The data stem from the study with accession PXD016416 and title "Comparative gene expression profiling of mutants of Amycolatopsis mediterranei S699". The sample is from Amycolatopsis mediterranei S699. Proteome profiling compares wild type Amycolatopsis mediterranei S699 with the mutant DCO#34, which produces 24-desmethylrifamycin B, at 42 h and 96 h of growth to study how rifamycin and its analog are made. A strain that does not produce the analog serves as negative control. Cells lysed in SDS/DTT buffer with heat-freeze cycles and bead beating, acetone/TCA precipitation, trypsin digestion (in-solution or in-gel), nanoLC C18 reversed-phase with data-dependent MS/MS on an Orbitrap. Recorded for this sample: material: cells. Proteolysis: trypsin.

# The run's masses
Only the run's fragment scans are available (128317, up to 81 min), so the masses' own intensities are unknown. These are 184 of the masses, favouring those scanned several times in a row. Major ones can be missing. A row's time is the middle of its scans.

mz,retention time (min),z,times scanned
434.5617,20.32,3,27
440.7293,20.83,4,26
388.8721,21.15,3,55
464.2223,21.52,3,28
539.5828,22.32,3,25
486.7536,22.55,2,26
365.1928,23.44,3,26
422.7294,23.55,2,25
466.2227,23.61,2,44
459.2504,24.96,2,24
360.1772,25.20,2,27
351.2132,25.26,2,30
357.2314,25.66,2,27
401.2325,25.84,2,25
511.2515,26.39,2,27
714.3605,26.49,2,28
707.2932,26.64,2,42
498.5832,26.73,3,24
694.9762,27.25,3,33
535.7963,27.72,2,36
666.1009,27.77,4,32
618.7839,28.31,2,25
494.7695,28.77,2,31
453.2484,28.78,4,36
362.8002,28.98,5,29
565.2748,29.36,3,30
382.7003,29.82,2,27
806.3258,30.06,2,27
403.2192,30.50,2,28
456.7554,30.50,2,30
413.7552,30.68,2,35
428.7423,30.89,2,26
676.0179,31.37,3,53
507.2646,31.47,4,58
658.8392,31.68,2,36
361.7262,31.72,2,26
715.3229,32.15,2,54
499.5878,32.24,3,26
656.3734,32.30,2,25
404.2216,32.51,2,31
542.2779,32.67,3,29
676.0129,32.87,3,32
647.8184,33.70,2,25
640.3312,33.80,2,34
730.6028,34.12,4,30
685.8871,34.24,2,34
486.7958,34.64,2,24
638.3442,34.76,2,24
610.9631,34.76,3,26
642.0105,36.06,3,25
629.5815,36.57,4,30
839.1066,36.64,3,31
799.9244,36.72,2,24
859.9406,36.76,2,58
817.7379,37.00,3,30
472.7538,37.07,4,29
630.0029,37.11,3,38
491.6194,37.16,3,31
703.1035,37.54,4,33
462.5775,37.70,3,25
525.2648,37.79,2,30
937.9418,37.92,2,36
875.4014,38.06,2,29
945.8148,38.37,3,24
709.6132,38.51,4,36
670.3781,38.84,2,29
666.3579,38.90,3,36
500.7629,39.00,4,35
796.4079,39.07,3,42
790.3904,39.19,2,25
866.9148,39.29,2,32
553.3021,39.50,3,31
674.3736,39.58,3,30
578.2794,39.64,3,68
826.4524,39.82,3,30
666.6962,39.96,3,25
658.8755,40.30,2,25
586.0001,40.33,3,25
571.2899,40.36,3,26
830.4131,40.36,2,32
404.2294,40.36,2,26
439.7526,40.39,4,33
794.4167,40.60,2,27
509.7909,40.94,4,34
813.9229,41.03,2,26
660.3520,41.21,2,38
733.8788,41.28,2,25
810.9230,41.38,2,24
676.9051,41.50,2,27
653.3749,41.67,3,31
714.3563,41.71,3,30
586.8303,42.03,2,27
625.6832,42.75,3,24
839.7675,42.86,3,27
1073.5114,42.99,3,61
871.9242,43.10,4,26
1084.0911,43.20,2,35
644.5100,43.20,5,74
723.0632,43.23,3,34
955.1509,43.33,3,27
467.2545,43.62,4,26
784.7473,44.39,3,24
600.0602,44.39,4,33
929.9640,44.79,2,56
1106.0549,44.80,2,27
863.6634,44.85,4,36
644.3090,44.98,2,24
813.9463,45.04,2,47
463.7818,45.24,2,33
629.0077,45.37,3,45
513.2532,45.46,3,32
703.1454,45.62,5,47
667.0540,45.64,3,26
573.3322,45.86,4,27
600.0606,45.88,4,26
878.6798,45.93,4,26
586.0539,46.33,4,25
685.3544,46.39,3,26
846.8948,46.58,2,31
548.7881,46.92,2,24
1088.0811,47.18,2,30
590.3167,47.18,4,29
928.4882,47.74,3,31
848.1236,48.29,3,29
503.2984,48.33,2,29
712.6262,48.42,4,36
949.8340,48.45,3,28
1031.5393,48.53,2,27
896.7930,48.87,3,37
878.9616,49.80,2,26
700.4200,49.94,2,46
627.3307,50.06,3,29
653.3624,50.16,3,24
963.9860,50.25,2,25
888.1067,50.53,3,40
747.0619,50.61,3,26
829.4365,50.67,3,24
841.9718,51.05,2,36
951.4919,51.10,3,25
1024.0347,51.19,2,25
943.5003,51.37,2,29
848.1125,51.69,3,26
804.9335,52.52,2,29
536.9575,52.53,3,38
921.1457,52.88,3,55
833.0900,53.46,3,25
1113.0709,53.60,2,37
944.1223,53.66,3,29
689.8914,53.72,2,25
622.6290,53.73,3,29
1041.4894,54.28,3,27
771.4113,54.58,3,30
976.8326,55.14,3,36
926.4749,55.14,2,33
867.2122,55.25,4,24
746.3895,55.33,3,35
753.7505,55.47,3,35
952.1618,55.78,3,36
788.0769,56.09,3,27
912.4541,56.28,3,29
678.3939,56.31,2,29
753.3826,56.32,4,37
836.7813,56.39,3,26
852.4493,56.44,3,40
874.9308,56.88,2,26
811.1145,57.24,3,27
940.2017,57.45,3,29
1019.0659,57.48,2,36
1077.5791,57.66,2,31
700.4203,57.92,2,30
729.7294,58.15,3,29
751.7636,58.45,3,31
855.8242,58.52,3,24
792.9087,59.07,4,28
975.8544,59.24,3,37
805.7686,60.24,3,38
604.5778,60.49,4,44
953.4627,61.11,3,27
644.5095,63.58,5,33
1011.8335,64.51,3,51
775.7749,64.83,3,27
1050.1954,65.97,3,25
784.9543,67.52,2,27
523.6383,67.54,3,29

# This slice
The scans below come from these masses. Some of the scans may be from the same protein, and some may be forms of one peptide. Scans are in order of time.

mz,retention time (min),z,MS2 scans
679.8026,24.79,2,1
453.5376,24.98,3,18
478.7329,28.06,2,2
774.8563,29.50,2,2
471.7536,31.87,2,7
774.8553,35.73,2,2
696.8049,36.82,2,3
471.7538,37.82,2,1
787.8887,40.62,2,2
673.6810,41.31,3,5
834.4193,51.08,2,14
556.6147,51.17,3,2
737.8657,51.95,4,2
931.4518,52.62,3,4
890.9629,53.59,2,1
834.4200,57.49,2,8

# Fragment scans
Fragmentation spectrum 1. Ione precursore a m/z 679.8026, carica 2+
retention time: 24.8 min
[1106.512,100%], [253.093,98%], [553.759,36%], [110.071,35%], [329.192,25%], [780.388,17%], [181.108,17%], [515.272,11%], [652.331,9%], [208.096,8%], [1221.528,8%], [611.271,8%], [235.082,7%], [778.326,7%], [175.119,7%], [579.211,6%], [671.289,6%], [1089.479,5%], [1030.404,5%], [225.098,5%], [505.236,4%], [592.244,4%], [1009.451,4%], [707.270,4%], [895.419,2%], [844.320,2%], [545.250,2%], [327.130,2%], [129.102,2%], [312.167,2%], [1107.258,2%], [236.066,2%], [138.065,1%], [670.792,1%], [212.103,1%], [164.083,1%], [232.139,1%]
Candidate: HDPNDQHWPGR, 99%
From: Transketolase (RAM_14275, A0A9R0NVE1)
Peak identities: 110.07 [Imm-H]; 175.12 [y1]; 212.10 [internal PN]; 225.10 [a2]; 232.14 [y2]; 235.08 [b2-18]; 253.09 [b2]; 312.17 [y3-17]; 327.13 [internal DPN]; 329.19 [y3]; 505.24 [y8(2+)]; 515.27 [y4]; 545.25 [y9-17(2+)]; 553.76 [y9(2+)]; 579.21 [b5]; 592.24 [internal PNDQH]; 611.27 [y10(2+)]; 652.33 [y5]; 670.79 [parent-18(2+)]; 671.29 [parent-17(2+)]; 707.27 [b6]; 778.33 [internal PNDQHW]; 780.39 [y6]; 844.32 [b7]; 895.42 [y7]; 1009.45 [y8]; 1030.40 [b8]; 1089.48 [y9-17]; 1106.51 [y9]; 1221.53 [y10]

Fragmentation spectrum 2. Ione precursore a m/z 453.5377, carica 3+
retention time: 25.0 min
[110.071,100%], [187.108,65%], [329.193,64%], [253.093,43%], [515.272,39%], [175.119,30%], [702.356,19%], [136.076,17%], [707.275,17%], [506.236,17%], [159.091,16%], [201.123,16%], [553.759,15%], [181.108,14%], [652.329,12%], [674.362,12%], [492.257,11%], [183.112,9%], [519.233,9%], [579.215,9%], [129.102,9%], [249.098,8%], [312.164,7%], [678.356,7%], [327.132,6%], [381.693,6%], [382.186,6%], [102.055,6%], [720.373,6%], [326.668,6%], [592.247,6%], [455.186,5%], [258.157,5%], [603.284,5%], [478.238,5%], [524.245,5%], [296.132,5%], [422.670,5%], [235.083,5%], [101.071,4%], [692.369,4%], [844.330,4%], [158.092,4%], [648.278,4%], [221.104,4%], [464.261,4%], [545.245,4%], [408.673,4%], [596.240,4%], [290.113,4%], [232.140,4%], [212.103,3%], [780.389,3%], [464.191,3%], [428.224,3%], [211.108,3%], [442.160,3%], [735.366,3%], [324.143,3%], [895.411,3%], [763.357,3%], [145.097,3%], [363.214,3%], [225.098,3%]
Same neutral mass as scan 1, at another charge and at about the same time. Recurring here: that scan's y1, y2, y3, y4, y5, y6, y7 and y9(2+).
Candidate: HDPNDQHWPGR, 99%
From: Transketolase (RAM_14275, A0A9R0NVE1)
Peak identities: 101.07 [Imm-Q]; 110.07 [Imm-H]; 158.09 [y1-17]; 159.09 [Imm-W]; 175.12 [y1]; 212.10 [internal PN]; 225.10 [a2]; 232.14 [y2]; 235.08 [b2-18]; 253.09 [b2]; 290.11 [b5(2+)]; 312.16 [y3-17]; 324.14 [internal HW]; 326.67 [y5(2+)]; 327.13 [internal DPN]; 329.19 [y3]; 382.19 [y6-17(2+)]; 422.67 [b7(2+)]; 442.16 [internal DPND]; 455.19 [internal PNDQ]; 464.19 [b4]; 515.27 [y4]; 545.25 [y9-17(2+)]; 553.76 [y9(2+)]; 579.22 [b5]; 592.25 [internal PNDQH]; 652.33 [y5]; 707.28 [b6]; 763.36 [y6-17]; 780.39 [y6]; 844.33 [b7]; 895.41 [y7]

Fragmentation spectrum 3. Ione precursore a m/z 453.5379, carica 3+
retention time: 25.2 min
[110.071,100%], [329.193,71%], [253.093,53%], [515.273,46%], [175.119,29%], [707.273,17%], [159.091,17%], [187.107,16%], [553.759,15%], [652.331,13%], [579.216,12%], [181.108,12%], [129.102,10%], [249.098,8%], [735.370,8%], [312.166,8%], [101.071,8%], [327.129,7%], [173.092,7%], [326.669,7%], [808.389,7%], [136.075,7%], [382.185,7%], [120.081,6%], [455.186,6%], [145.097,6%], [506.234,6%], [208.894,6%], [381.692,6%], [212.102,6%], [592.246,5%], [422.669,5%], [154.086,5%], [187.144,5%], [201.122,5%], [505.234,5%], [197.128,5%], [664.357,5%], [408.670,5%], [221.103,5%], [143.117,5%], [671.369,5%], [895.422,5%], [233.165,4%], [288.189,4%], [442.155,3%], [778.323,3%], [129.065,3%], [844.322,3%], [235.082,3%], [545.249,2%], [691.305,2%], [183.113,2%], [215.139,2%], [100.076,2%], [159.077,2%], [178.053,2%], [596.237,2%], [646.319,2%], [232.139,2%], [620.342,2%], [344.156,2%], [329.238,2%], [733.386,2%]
The same precursor as scan 2 and at about the same time. Shared peaks include that scan's y1, y2, y3, y4, y5, y5(2+), y7 and y9(2+).
Candidate: HDPNDQHWPGR, 99%
From: Transketolase (RAM_14275, A0A9R0NVE1)
Peak identities: 101.07 [Imm-Q]; 110.07 [Imm-H]; 159.09 [Imm-W]; 175.12 [y1]; 212.10 [internal PN]; 232.14 [y2]; 235.08 [b2-18]; 253.09 [b2]; 312.17 [y3-17]; 326.67 [y5(2+)]; 327.13 [internal DPN]; 329.19 [y3]; 382.19 [y6-17(2+)]; 422.67 [b7(2+)]; 442.16 [internal DPND]; 455.19 [internal PNDQ]; 505.23 [y8(2+)]; 515.27 [y4]; 545.25 [y9-17(2+)]; 553.76 [y9(2+)]; 579.22 [b5]; 592.25 [internal PNDQH]; 652.33 [y5]; 707.27 [b6]; 778.32 [internal PNDQHW]; 895.42 [y7]

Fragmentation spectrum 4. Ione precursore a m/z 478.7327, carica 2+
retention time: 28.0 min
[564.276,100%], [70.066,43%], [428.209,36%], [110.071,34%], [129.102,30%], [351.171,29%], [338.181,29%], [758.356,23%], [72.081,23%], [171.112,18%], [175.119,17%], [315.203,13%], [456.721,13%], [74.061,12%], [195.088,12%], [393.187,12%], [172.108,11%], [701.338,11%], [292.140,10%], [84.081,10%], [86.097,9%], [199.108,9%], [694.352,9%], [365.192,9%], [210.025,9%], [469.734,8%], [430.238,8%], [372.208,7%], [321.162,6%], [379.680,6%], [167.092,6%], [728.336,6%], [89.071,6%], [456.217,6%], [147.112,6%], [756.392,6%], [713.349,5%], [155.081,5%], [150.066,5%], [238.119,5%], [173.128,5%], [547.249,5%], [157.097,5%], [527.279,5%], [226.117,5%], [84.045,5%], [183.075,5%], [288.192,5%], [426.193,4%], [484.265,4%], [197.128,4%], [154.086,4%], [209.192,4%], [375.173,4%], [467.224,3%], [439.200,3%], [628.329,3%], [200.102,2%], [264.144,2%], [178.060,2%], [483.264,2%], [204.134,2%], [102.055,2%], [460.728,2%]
Candidate: TPGHPEYR, 99%
From: Transketolase (RAM_14275, A0A9R0NVE1)
Peak identities: 70.07 [Imm-P]; 74.06 [a1]; 84.05 [Imm-E-18]; 102.06 [Imm-E]; 110.07 [Imm-H]; 155.08 [internal PG]; 167.09 [internal GH-28]; 171.11 [a2]; 175.12 [y1]; 195.09 [internal GH]; 199.11 [b2]; 238.12 [b3-18]; 292.14 [internal PGH]; 338.18 [y2]; 351.17 [y5(2+)]; 365.19 [a4]; 375.17 [b4-18]; 379.68 [y6(2+)]; 393.19 [b4]; 428.21 [y7(2+)]; 467.22 [y3]; 547.25 [y4-17]; 564.28 [y4]; 701.34 [y5]; 758.36 [y6]

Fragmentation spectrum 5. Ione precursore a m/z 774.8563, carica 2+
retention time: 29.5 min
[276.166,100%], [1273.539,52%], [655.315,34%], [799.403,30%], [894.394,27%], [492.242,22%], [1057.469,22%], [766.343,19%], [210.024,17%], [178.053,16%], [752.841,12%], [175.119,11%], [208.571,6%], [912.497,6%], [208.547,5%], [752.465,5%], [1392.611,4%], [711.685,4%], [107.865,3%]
Candidate: RNTPADWTDTDTR, 90%
From: Transketolase (RAM_14275, A0A9R0NVE1)
Peak identities: 175.12 [y1]; 276.17 [y2]; 492.24 [y4]; 655.32 [b6]; 766.34 [parent-17(2+)]; 894.39 [y7]; 1057.47 [b9]; 1273.54 [b11]; 1392.61 [y12]

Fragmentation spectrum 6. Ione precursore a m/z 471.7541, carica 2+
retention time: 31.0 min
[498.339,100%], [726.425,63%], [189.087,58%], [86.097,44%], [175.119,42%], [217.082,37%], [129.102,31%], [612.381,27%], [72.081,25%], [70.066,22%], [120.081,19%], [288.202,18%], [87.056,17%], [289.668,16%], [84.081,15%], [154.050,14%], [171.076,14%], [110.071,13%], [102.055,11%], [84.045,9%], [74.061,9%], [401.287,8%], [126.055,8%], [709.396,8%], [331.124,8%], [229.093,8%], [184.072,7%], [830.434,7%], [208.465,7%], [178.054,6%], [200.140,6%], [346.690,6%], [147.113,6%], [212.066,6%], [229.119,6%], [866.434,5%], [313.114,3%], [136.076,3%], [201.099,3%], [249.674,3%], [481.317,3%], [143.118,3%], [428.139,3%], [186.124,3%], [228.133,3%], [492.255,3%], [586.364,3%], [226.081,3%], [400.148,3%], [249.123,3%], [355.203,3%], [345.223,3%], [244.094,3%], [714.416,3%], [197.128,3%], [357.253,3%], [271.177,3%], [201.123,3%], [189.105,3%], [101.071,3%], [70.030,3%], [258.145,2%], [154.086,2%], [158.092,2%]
Candidate: SENNPLLR, 99%
From: Transketolase (RAM_14275, A0A9R0NVE1)
Peak identities: 70.07 [Imm-P]; 84.05 [Imm-E-18]; 86.10 [Imm-L/I]; 87.06 [Imm-N]; 102.06 [Imm-E]; 158.09 [y1-17]; 175.12 [y1]; 189.09 [a2]; 201.10 [internal NN-28]; 217.08 [b2]; 226.08 [internal EN-18]; 229.09 [internal NN]; 244.09 [internal EN]; 249.67 [y4(2+)]; 271.18 [y2-17]; 288.20 [y2]; 313.11 [b3-18]; 331.12 [b3]; 355.20 [y6-17(2+)]; 401.29 [y3]; 428.14 [b4-17]; 481.32 [y4-17]; 498.34 [y4]; 612.38 [y5]; 709.40 [y6-17]; 726.43 [y6]

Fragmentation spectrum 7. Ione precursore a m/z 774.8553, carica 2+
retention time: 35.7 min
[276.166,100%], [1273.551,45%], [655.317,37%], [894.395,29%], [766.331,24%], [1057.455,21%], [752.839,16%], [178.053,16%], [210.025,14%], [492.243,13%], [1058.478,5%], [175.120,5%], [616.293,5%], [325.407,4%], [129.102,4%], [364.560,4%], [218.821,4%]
The same precursor as scan 5, but 6 min later. The peaks in common include that scan's b6, b9, b11, y1, y2, y4 and y7.
Candidate: RNTPADWTDTDTR, 90%
From: Transketolase (RAM_14275, A0A9R0NVE1)
Peak identities: 175.12 [y1]; 276.17 [y2]; 492.24 [y4]; 655.32 [b6]; 766.33 [parent-17(2+)]; 894.40 [y7]; 1057.46 [b9]; 1273.55 [b11]

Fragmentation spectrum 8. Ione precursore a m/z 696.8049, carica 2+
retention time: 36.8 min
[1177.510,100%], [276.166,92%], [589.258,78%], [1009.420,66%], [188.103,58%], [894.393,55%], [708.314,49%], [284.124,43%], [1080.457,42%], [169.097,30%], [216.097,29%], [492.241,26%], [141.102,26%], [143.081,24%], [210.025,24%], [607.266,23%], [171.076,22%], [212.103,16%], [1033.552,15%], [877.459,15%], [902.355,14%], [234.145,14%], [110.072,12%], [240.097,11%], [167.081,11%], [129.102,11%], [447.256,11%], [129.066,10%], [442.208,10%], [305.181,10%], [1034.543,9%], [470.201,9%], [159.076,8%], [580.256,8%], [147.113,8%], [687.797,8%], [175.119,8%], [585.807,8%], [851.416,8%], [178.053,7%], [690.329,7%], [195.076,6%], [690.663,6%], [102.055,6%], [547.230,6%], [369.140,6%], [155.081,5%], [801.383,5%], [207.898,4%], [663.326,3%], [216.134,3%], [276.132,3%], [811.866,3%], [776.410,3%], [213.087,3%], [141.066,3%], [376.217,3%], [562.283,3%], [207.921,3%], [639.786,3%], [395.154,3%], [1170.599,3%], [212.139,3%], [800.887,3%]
Relative to scan 7, this peptide measures about 156.10 Da lighter. Shared peaks include that scan's y1, y2, y4 and y7.
Candidate: NTPADWTDTDTR, 99%
From: Transketolase (RAM_14275, A0A9R0NVE1)
Peak identities: 141.10 [internal PA-28]; 169.10 [internal PA]; 175.12 [y1]; 188.10 [a2]; 216.10 [b2]; 276.17 [y2]; 284.12 [internal PAD]; 470.20 [internal PADW]; 492.24 [y4]; 580.26 [y10-18(2+)]; 589.26 [y10(2+)]; 607.27 [y5]; 639.79 [y11(2+)]; 687.80 [parent-18(2+)]; 708.31 [y6]; 894.39 [y7]; 1009.42 [y8]; 1080.46 [y9]; 1177.51 [y10]

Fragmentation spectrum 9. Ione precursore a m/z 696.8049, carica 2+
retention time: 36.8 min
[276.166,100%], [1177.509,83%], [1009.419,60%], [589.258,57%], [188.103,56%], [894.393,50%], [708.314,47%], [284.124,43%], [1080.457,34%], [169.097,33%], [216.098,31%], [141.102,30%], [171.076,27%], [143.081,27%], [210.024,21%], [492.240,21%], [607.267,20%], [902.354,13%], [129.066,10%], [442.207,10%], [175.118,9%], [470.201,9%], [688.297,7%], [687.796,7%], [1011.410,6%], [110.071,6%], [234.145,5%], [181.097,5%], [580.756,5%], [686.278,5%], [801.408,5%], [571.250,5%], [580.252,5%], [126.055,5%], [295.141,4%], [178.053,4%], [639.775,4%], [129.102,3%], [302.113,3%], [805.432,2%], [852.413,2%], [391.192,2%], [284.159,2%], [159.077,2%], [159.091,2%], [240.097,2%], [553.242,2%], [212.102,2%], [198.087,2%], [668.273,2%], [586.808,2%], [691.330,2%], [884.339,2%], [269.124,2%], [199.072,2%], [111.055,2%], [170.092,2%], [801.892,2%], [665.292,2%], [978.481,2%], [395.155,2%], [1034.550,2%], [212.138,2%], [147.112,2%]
The same precursor as scan 8 and at about the same time. Recurring here: that scan's y4, y5, y6, y7, y8, y9, y10 and y10(2+).
Candidate: NTPADWTDTDTR, 99%
From: Transketolase (RAM_14275, A0A9R0NVE1)
Peak identities: 141.10 [internal PA-28]; 159.09 [Imm-W]; 169.10 [internal PA]; 175.12 [y1]; 188.10 [a2]; 198.09 [b2-18]; 199.07 [b2-17]; 216.10 [b2]; 276.17 [y2]; 284.12 [internal PAD]; 295.14 [b3-18]; 302.11 [internal DW]; 391.19 [y3]; 470.20 [internal PADW]; 492.24 [y4]; 571.25 [internal PADWT]; 580.25 [y10-18(2+)]; 580.76 [y10-18(2+) M+1]; 589.26 [y10(2+)]; 607.27 [y5]; 668.27 [b6-17]; 686.28 [internal PADWTD]; 687.80 [parent-18(2+)]; 688.30 [parent-17(2+)]; 708.31 [y6]; 884.34 [b8-17]; 894.39 [y7]; 1009.42 [y8]; 1080.46 [y9]; 1177.51 [y10]

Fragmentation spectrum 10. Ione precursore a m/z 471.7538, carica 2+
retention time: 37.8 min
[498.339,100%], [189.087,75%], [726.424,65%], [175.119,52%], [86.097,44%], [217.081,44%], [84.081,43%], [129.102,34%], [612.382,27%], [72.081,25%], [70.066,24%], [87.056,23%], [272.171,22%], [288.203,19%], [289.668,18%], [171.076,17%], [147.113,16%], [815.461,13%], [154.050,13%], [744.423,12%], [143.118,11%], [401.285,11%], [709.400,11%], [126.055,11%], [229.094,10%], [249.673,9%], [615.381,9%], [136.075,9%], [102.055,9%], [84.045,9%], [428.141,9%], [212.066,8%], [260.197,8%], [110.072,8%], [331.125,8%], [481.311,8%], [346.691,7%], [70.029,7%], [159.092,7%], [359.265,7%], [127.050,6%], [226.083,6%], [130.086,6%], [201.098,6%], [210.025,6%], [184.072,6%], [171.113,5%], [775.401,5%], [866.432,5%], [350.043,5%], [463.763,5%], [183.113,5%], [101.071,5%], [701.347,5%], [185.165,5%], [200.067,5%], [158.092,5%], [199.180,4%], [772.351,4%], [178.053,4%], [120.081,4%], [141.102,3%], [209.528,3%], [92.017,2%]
Same precursor as scan 6, but 7 min later. The peaks in common include scan 6's b3, y1, y2, y3, y4, y4(2+), y5 and y6.
Candidate: SENNPLLR, 99%
From: Transketolase (RAM_14275, A0A9R0NVE1)
Peak identities: 70.07 [Imm-P]; 84.05 [Imm-E-18]; 86.10 [Imm-L/I]; 87.06 [Imm-N]; 102.06 [Imm-E]; 158.09 [y1-17]; 175.12 [y1]; 189.09 [a2]; 201.10 [internal NN-28]; 217.08 [b2]; 229.09 [internal NN]; 249.67 [y4(2+)]; 288.20 [y2]; 331.13 [b3]; 401.29 [y3]; 428.14 [b4-17]; 481.31 [y4-17]; 498.34 [y4]; 612.38 [y5]; 709.40 [y6-17]; 726.42 [y6]

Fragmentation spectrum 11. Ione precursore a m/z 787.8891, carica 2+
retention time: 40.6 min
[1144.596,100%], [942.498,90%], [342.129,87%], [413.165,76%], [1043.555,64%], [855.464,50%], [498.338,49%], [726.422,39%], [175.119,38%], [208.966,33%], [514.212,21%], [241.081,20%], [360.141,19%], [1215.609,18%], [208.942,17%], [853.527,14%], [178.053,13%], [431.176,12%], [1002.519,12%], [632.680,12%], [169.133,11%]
Against scan 6, the neutral mass is about 632.27 Da heavier. Shared peaks include that scan's y1, y4 and y6.
Candidate: [Acetyl]-SETATTSENNPLLR, 99%
From: Transketolase (RAM_14275, A0A9R0NVE1)
Peak identities: 175.12 [y1]; 241.08 [b2-18]; 342.13 [b3-18]; 360.14 [b3]; 413.17 [b4-18]; 431.18 [b4]; 498.34 [y4]; 514.21 [b5-18]; 726.42 [y6]; 855.46 [y7]; 942.50 [y8]; 1043.56 [y9]; 1144.60 [y10]

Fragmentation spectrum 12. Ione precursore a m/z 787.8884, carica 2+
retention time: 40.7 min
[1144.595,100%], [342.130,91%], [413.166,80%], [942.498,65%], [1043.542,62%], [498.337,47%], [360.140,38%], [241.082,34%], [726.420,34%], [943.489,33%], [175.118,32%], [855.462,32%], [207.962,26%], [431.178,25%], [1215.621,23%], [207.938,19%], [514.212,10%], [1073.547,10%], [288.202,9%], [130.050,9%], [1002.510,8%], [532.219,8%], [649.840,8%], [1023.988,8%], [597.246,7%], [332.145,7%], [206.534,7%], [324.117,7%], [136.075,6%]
Same precursor as scan 11 and at about the same time. Shared peaks include scan 11's b4, y1, y4, y6, y7, y8, y9 and y10.
Candidate: [Acetyl]-SETATTSENNPLLR, 99%
From: Transketolase (RAM_14275, A0A9R0NVE1)
Peak identities: 130.05 [b1]; 175.12 [y1]; 241.08 [b2-18]; 288.20 [y2]; 332.15 [a3]; 342.13 [b3-18]; 360.14 [b3]; 413.17 [b4-18]; 431.18 [b4]; 498.34 [y4]; 514.21 [b5-18]; 532.22 [b5]; 649.84 [y12-18(2+)]; 726.42 [y6]; 855.46 [y7]; 942.50 [y8]; 1043.54 [y9]; 1144.60 [y10]; 1215.62 [y11]

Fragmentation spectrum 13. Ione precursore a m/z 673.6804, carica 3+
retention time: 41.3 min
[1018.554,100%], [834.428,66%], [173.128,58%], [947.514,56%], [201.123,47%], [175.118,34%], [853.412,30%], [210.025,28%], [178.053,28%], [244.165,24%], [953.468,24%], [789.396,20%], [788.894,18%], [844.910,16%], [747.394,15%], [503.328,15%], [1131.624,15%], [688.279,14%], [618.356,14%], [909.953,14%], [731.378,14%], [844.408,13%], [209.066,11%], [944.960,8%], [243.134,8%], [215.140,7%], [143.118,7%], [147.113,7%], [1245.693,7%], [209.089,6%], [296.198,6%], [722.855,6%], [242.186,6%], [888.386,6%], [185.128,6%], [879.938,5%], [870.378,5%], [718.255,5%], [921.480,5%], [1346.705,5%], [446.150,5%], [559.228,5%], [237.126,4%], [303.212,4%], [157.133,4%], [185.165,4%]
Candidate: ISIEDDTNIALSEDTVKR, 99%
From: Transketolase (RAM_14275, A0A9R0NVE1)
Peak identities: 157.13 [internal IA-28]; 173.13 [a2]; 175.12 [y1]; 185.13 [internal IA]; 201.12 [b2]; 215.14 [internal IE-28]; 243.13 [internal IE]; 296.20 [b3-18]; 303.21 [y2]; 446.15 [internal DDTN]; 503.33 [y4]; 618.36 [y5]; 722.86 [y13-17(2+)]; 731.38 [y13(2+)]; 747.39 [y6]; 788.89 [y14(2+)]; 789.40 [y14(2+) M+1]; 834.43 [y7]; 844.41 [y15-18(2+)]; 844.91 [y15-17(2+)]; 853.41 [y15(2+)]; 870.38 [b8-18]; 888.39 [b8]; 909.95 [y16(2+)]; 944.96 [y17-17(2+)]; 947.51 [y8]; 953.47 [y17(2+)]; 1018.55 [y9]; 1131.62 [y10]; 1245.69 [y11]; 1346.71 [y12]

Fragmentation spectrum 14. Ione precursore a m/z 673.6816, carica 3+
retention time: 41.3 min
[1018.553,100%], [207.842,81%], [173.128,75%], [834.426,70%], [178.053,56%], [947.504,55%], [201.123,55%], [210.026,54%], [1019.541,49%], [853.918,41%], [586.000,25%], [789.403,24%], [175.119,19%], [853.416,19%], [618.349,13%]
Same precursor as scan 13 and at about the same time. The peaks in common include that scan's b2, y1, y7, y9 and y15(2+).
Candidate: ISIEDDTNIALSEDTVKR, 90%
From: Transketolase (RAM_14275, A0A9R0NVE1)
Peak identities: 173.13 [a2]; 175.12 [y1]; 201.12 [b2]; 834.43 [y7]; 853.42 [y15(2+)]; 1018.55 [y9]

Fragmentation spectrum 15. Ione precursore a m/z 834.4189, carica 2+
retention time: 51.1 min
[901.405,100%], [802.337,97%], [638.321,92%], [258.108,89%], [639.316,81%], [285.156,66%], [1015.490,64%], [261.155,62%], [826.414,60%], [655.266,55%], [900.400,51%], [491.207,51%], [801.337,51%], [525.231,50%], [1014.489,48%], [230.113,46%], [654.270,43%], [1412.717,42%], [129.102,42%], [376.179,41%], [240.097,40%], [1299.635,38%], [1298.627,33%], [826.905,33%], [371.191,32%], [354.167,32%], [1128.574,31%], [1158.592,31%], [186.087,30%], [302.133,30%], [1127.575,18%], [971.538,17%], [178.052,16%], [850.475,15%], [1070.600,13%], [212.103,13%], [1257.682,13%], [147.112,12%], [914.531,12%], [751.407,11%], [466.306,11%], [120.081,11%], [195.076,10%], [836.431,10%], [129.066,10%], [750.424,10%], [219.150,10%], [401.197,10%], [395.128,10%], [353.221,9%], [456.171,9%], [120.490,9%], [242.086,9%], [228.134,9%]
Candidate: QELGNLIVFYDDNK, 99%
From: Transketolase (RAM_14275, A0A9R0NVE1)
Peak identities: 120.08 [Imm-F]; 129.10 [y1-18]; 147.11 [y1]; 228.13 [internal NL]; 230.11 [a2]; 240.10 [b2-18]; 258.11 [b2]; 261.16 [y2]; 285.16 [internal LGN]; 354.17 [b3-17]; 371.19 [b3]; 376.18 [y3]; 491.21 [y4]; 525.23 [b5-17]; 638.32 [b6-17]; 654.27 [y5]; 801.34 [y6]; 850.48 [b8-17]; 900.40 [y7]

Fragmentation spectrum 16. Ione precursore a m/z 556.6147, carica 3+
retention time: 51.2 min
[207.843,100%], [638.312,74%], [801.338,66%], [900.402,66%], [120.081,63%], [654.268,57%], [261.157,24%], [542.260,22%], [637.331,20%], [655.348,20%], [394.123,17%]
Same neutral mass as scan 15, at another charge and at about the same time. Recurring here: that scan's y2, y5, y6 and y7.
Candidate: QELGNLIVFYDDNK, 90%
From: Transketolase (RAM_14275, A0A9R0NVE1)
Peak identities: 120.08 [Imm-F]; 261.16 [y2]; 394.12 [internal YDD]; 542.26 [b5]; 637.33 [b6-18]; 638.31 [b6-17]; 654.27 [y5]; 655.35 [b6]; 801.34 [y6]; 900.40 [y7]

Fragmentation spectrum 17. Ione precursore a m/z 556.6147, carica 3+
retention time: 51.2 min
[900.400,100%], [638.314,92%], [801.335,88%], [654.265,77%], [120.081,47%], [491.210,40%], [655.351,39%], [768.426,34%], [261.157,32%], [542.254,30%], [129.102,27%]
The same precursor as scan 16 and at about the same time. Recurring here: that scan's b5, b6, y2, y5, y6 and y7.
Candidate: QELGNLIVFYDDNK, 99%
From: Transketolase (RAM_14275, A0A9R0NVE1)
Peak identities: 120.08 [Imm-F]; 129.10 [y1-18]; 261.16 [y2]; 491.21 [y4]; 542.25 [b5]; 638.31 [b6-17]; 654.27 [y5]; 655.35 [b6]; 768.43 [b7]; 801.34 [y6]; 900.40 [y7]

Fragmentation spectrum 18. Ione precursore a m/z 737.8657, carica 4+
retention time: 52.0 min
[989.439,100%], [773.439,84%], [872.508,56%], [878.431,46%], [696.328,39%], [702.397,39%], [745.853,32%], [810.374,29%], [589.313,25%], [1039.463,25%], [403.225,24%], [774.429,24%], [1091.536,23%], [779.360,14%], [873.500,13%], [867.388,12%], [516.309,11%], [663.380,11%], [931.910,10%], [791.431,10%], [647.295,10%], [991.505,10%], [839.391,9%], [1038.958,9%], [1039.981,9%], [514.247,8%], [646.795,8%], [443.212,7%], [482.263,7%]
Candidate: RYEAYGWHTQVVEGGEDVVAIEEAIK, 90%
From: Transketolase (RAM_14275, A0A9R0NVE1)
Peak identities: 443.21 [internal EDVV]; 589.31 [y5]; 646.80 [b10(2+)]; 647.30 [b10(2+) M+1]; 696.33 [b11(2+)]; 702.40 [y6]; 745.85 [b12(2+)]; 773.44 [y7]; 810.37 [b13(2+)]; 867.39 [b15(2+)]; 872.51 [y8]; 931.91 [b16(2+)]; 989.44 [b17(2+)]; 1038.96 [b18(2+)]

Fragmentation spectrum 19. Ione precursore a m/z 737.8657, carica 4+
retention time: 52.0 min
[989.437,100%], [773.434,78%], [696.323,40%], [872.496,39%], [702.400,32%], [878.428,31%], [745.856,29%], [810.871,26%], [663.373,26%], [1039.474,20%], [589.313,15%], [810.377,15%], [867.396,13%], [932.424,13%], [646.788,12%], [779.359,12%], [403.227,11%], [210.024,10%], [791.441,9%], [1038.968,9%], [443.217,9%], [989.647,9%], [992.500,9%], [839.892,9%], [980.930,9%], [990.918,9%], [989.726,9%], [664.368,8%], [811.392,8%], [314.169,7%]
The same precursor as scan 18 and at about the same time. Shared peaks include that scan's b13(2+), b15(2+), b17(2+), b18(2+), y5, y6, y7 and y8.
Candidate: RYEAYGWHTQVVEGGEDVVAIEEAIK, 90%
From: Transketolase (RAM_14275, A0A9R0NVE1)
Peak identities: 314.17 [internal DVV]; 589.31 [y5]; 646.79 [b10(2+)]; 696.32 [b11(2+)]; 702.40 [y6]; 745.86 [b12(2+)]; 773.43 [y7]; 810.38 [b13(2+)]; 867.40 [b15(2+)]; 872.50 [y8]; 980.93 [b17-17(2+)]; 989.44 [b17(2+)]; 1038.97 [b18(2+)]; 1039.47 [b18(2+) M+1]

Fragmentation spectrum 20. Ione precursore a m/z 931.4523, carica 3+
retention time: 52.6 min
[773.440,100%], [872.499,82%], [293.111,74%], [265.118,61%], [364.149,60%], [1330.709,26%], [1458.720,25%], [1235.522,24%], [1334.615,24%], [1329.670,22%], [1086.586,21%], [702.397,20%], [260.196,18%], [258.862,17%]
Against scan 18, the neutral mass is about 156.10 Da lighter. Recurring here: scan 18's y6, y7 and y8.
Candidate: YEAYGWHTQVVEGGEDVVAIEEAIK, 90%
From: Transketolase (RAM_14275, A0A9R0NVE1)
Peak identities: 260.20 [y2]; 265.12 [a2]; 293.11 [b2]; 364.15 [b3]; 702.40 [y6]; 773.44 [y7]; 872.50 [y8]; 1086.59 [y10]; 1235.52 [b10]; 1329.67 [y13]; 1334.62 [b11]; 1458.72 [y14]

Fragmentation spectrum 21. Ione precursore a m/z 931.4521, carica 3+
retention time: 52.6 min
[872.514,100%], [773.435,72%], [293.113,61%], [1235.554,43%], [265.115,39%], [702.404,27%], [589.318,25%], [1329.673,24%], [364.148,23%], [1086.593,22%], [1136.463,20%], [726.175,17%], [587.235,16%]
The same precursor as scan 20 and at about the same time. Shared peaks include that scan's b2, b3, y6, y7, y8, y10 and y13.
Candidate: YEAYGWHTQVVEGGEDVVAIEEAIK, 90%
From: Transketolase (RAM_14275, A0A9R0NVE1)
Peak identities: 265.12 [a2]; 293.11 [b2]; 364.15 [b3]; 589.32 [y5]; 702.40 [y6]; 773.44 [y7]; 872.51 [y8]; 1086.59 [y10]; 1136.46 [b9]; 1235.55 [b10]; 1329.67 [y13]

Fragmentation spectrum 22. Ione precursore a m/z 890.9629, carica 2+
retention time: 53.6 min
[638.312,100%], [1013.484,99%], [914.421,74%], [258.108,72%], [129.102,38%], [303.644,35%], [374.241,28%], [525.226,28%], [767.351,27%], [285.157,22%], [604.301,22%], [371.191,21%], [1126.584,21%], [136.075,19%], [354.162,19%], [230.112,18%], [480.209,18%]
Against scan 15, this peptide measures about 113.09 Da heavier. Recurring here: scan 15's b2 and b3. Moved by the same mass: that scan's y2 to 374.24 (y3 here), y4 to 604.30 (y5 here), y5 to 767.35 (y6 here), y6 to 914.42 (y7 here), y7 to 1013.48 (y8 here).
Candidate: QELGNLIVFYDDNKI, 99%
From: Transketolase (RAM_14275, A0A9R0NVE1)
Peak identities: 136.08 [Imm-Y]; 230.11 [a2]; 258.11 [b2]; 285.16 [internal LGN]; 354.16 [b3-17]; 371.19 [b3]; 374.24 [y3]; 525.23 [b5-17]; 604.30 [y5]; 638.31 [b6-17]; 767.35 [y6]; 914.42 [y7]; 1013.48 [y8]; 1126.58 [y9]

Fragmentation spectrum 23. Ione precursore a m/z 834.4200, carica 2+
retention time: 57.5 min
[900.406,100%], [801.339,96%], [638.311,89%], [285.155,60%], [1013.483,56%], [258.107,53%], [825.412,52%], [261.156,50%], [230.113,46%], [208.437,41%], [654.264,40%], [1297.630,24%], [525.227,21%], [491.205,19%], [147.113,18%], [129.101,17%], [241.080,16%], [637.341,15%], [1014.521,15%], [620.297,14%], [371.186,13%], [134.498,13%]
The same precursor as scan 15, but 6 min later. The peaks in common include that scan's b2, b3, y1, y2, y4, y5, y6 and y7.
Candidate: QELGNLIVFYDDNK, 99%
From: Transketolase (RAM_14275, A0A9R0NVE1)
Peak identities: 129.10 [y1-18]; 147.11 [y1]; 230.11 [a2]; 241.08 [b2-17]; 258.11 [b2]; 261.16 [y2]; 285.16 [internal LGN]; 371.19 [b3]; 491.21 [y4]; 525.23 [b5-17]; 637.34 [b6-18]; 638.31 [b6-17]; 654.26 [y5]; 801.34 [y6]; 825.41 [parent-18(2+)]; 900.41 [y7]; 1013.48 [y8]; 1297.63 [y11]

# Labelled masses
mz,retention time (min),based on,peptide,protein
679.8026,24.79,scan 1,HDPNDQHWPGR,Transketolase (A0A9R0NVE1)
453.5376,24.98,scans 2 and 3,HDPNDQHWPGR,Transketolase (A0A9R0NVE1)
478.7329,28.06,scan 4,TPGHPEYR,Transketolase (A0A9R0NVE1)
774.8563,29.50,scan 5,RNTPADWTDTDTR,Transketolase (A0A9R0NVE1)
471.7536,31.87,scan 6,SENNPLLR,Transketolase (A0A9R0NVE1)
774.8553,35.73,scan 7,RNTPADWTDTDTR,Transketolase (A0A9R0NVE1)
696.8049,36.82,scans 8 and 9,NTPADWTDTDTR,Transketolase (A0A9R0NVE1)
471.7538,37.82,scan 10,SENNPLLR,Transketolase (A0A9R0NVE1)
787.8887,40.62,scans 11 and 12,[Acetyl]-SETATTSENNPLLR,Transketolase (A0A9R0NVE1)
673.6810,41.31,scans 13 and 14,ISIEDDTNIALSEDTVKR,Transketolase (A0A9R0NVE1)
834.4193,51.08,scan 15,QELGNLIVFYDDNK,Transketolase (A0A9R0NVE1)
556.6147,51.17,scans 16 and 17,QELGNLIVFYDDNK,Transketolase (A0A9R0NVE1)
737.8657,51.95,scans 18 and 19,RYEAYGWHTQVVEGGEDVVAIEEAIK,Transketolase (A0A9R0NVE1)
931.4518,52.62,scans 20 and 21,YEAYGWHTQVVEGGEDVVAIEEAIK,Transketolase (A0A9R0NVE1)
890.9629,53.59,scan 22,QELGNLIVFYDDNKI,Transketolase (A0A9R0NVE1)
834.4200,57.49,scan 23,QELGNLIVFYDDNK,Transketolase (A0A9R0NVE1)

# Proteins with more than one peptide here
- Scans 1, 2, 3, 4, 5, 6, 7, 8, 9, 10, 11, 12, 13, 14, 15, 16, 17, 18, 19, 20, 21, 22 and 23: 11 peptides of Transketolase (RAM_14275, A0A9R0NVE1). These scans cover residues 2-28, 69-79, 119-126 and 198-254 of its 700 residues.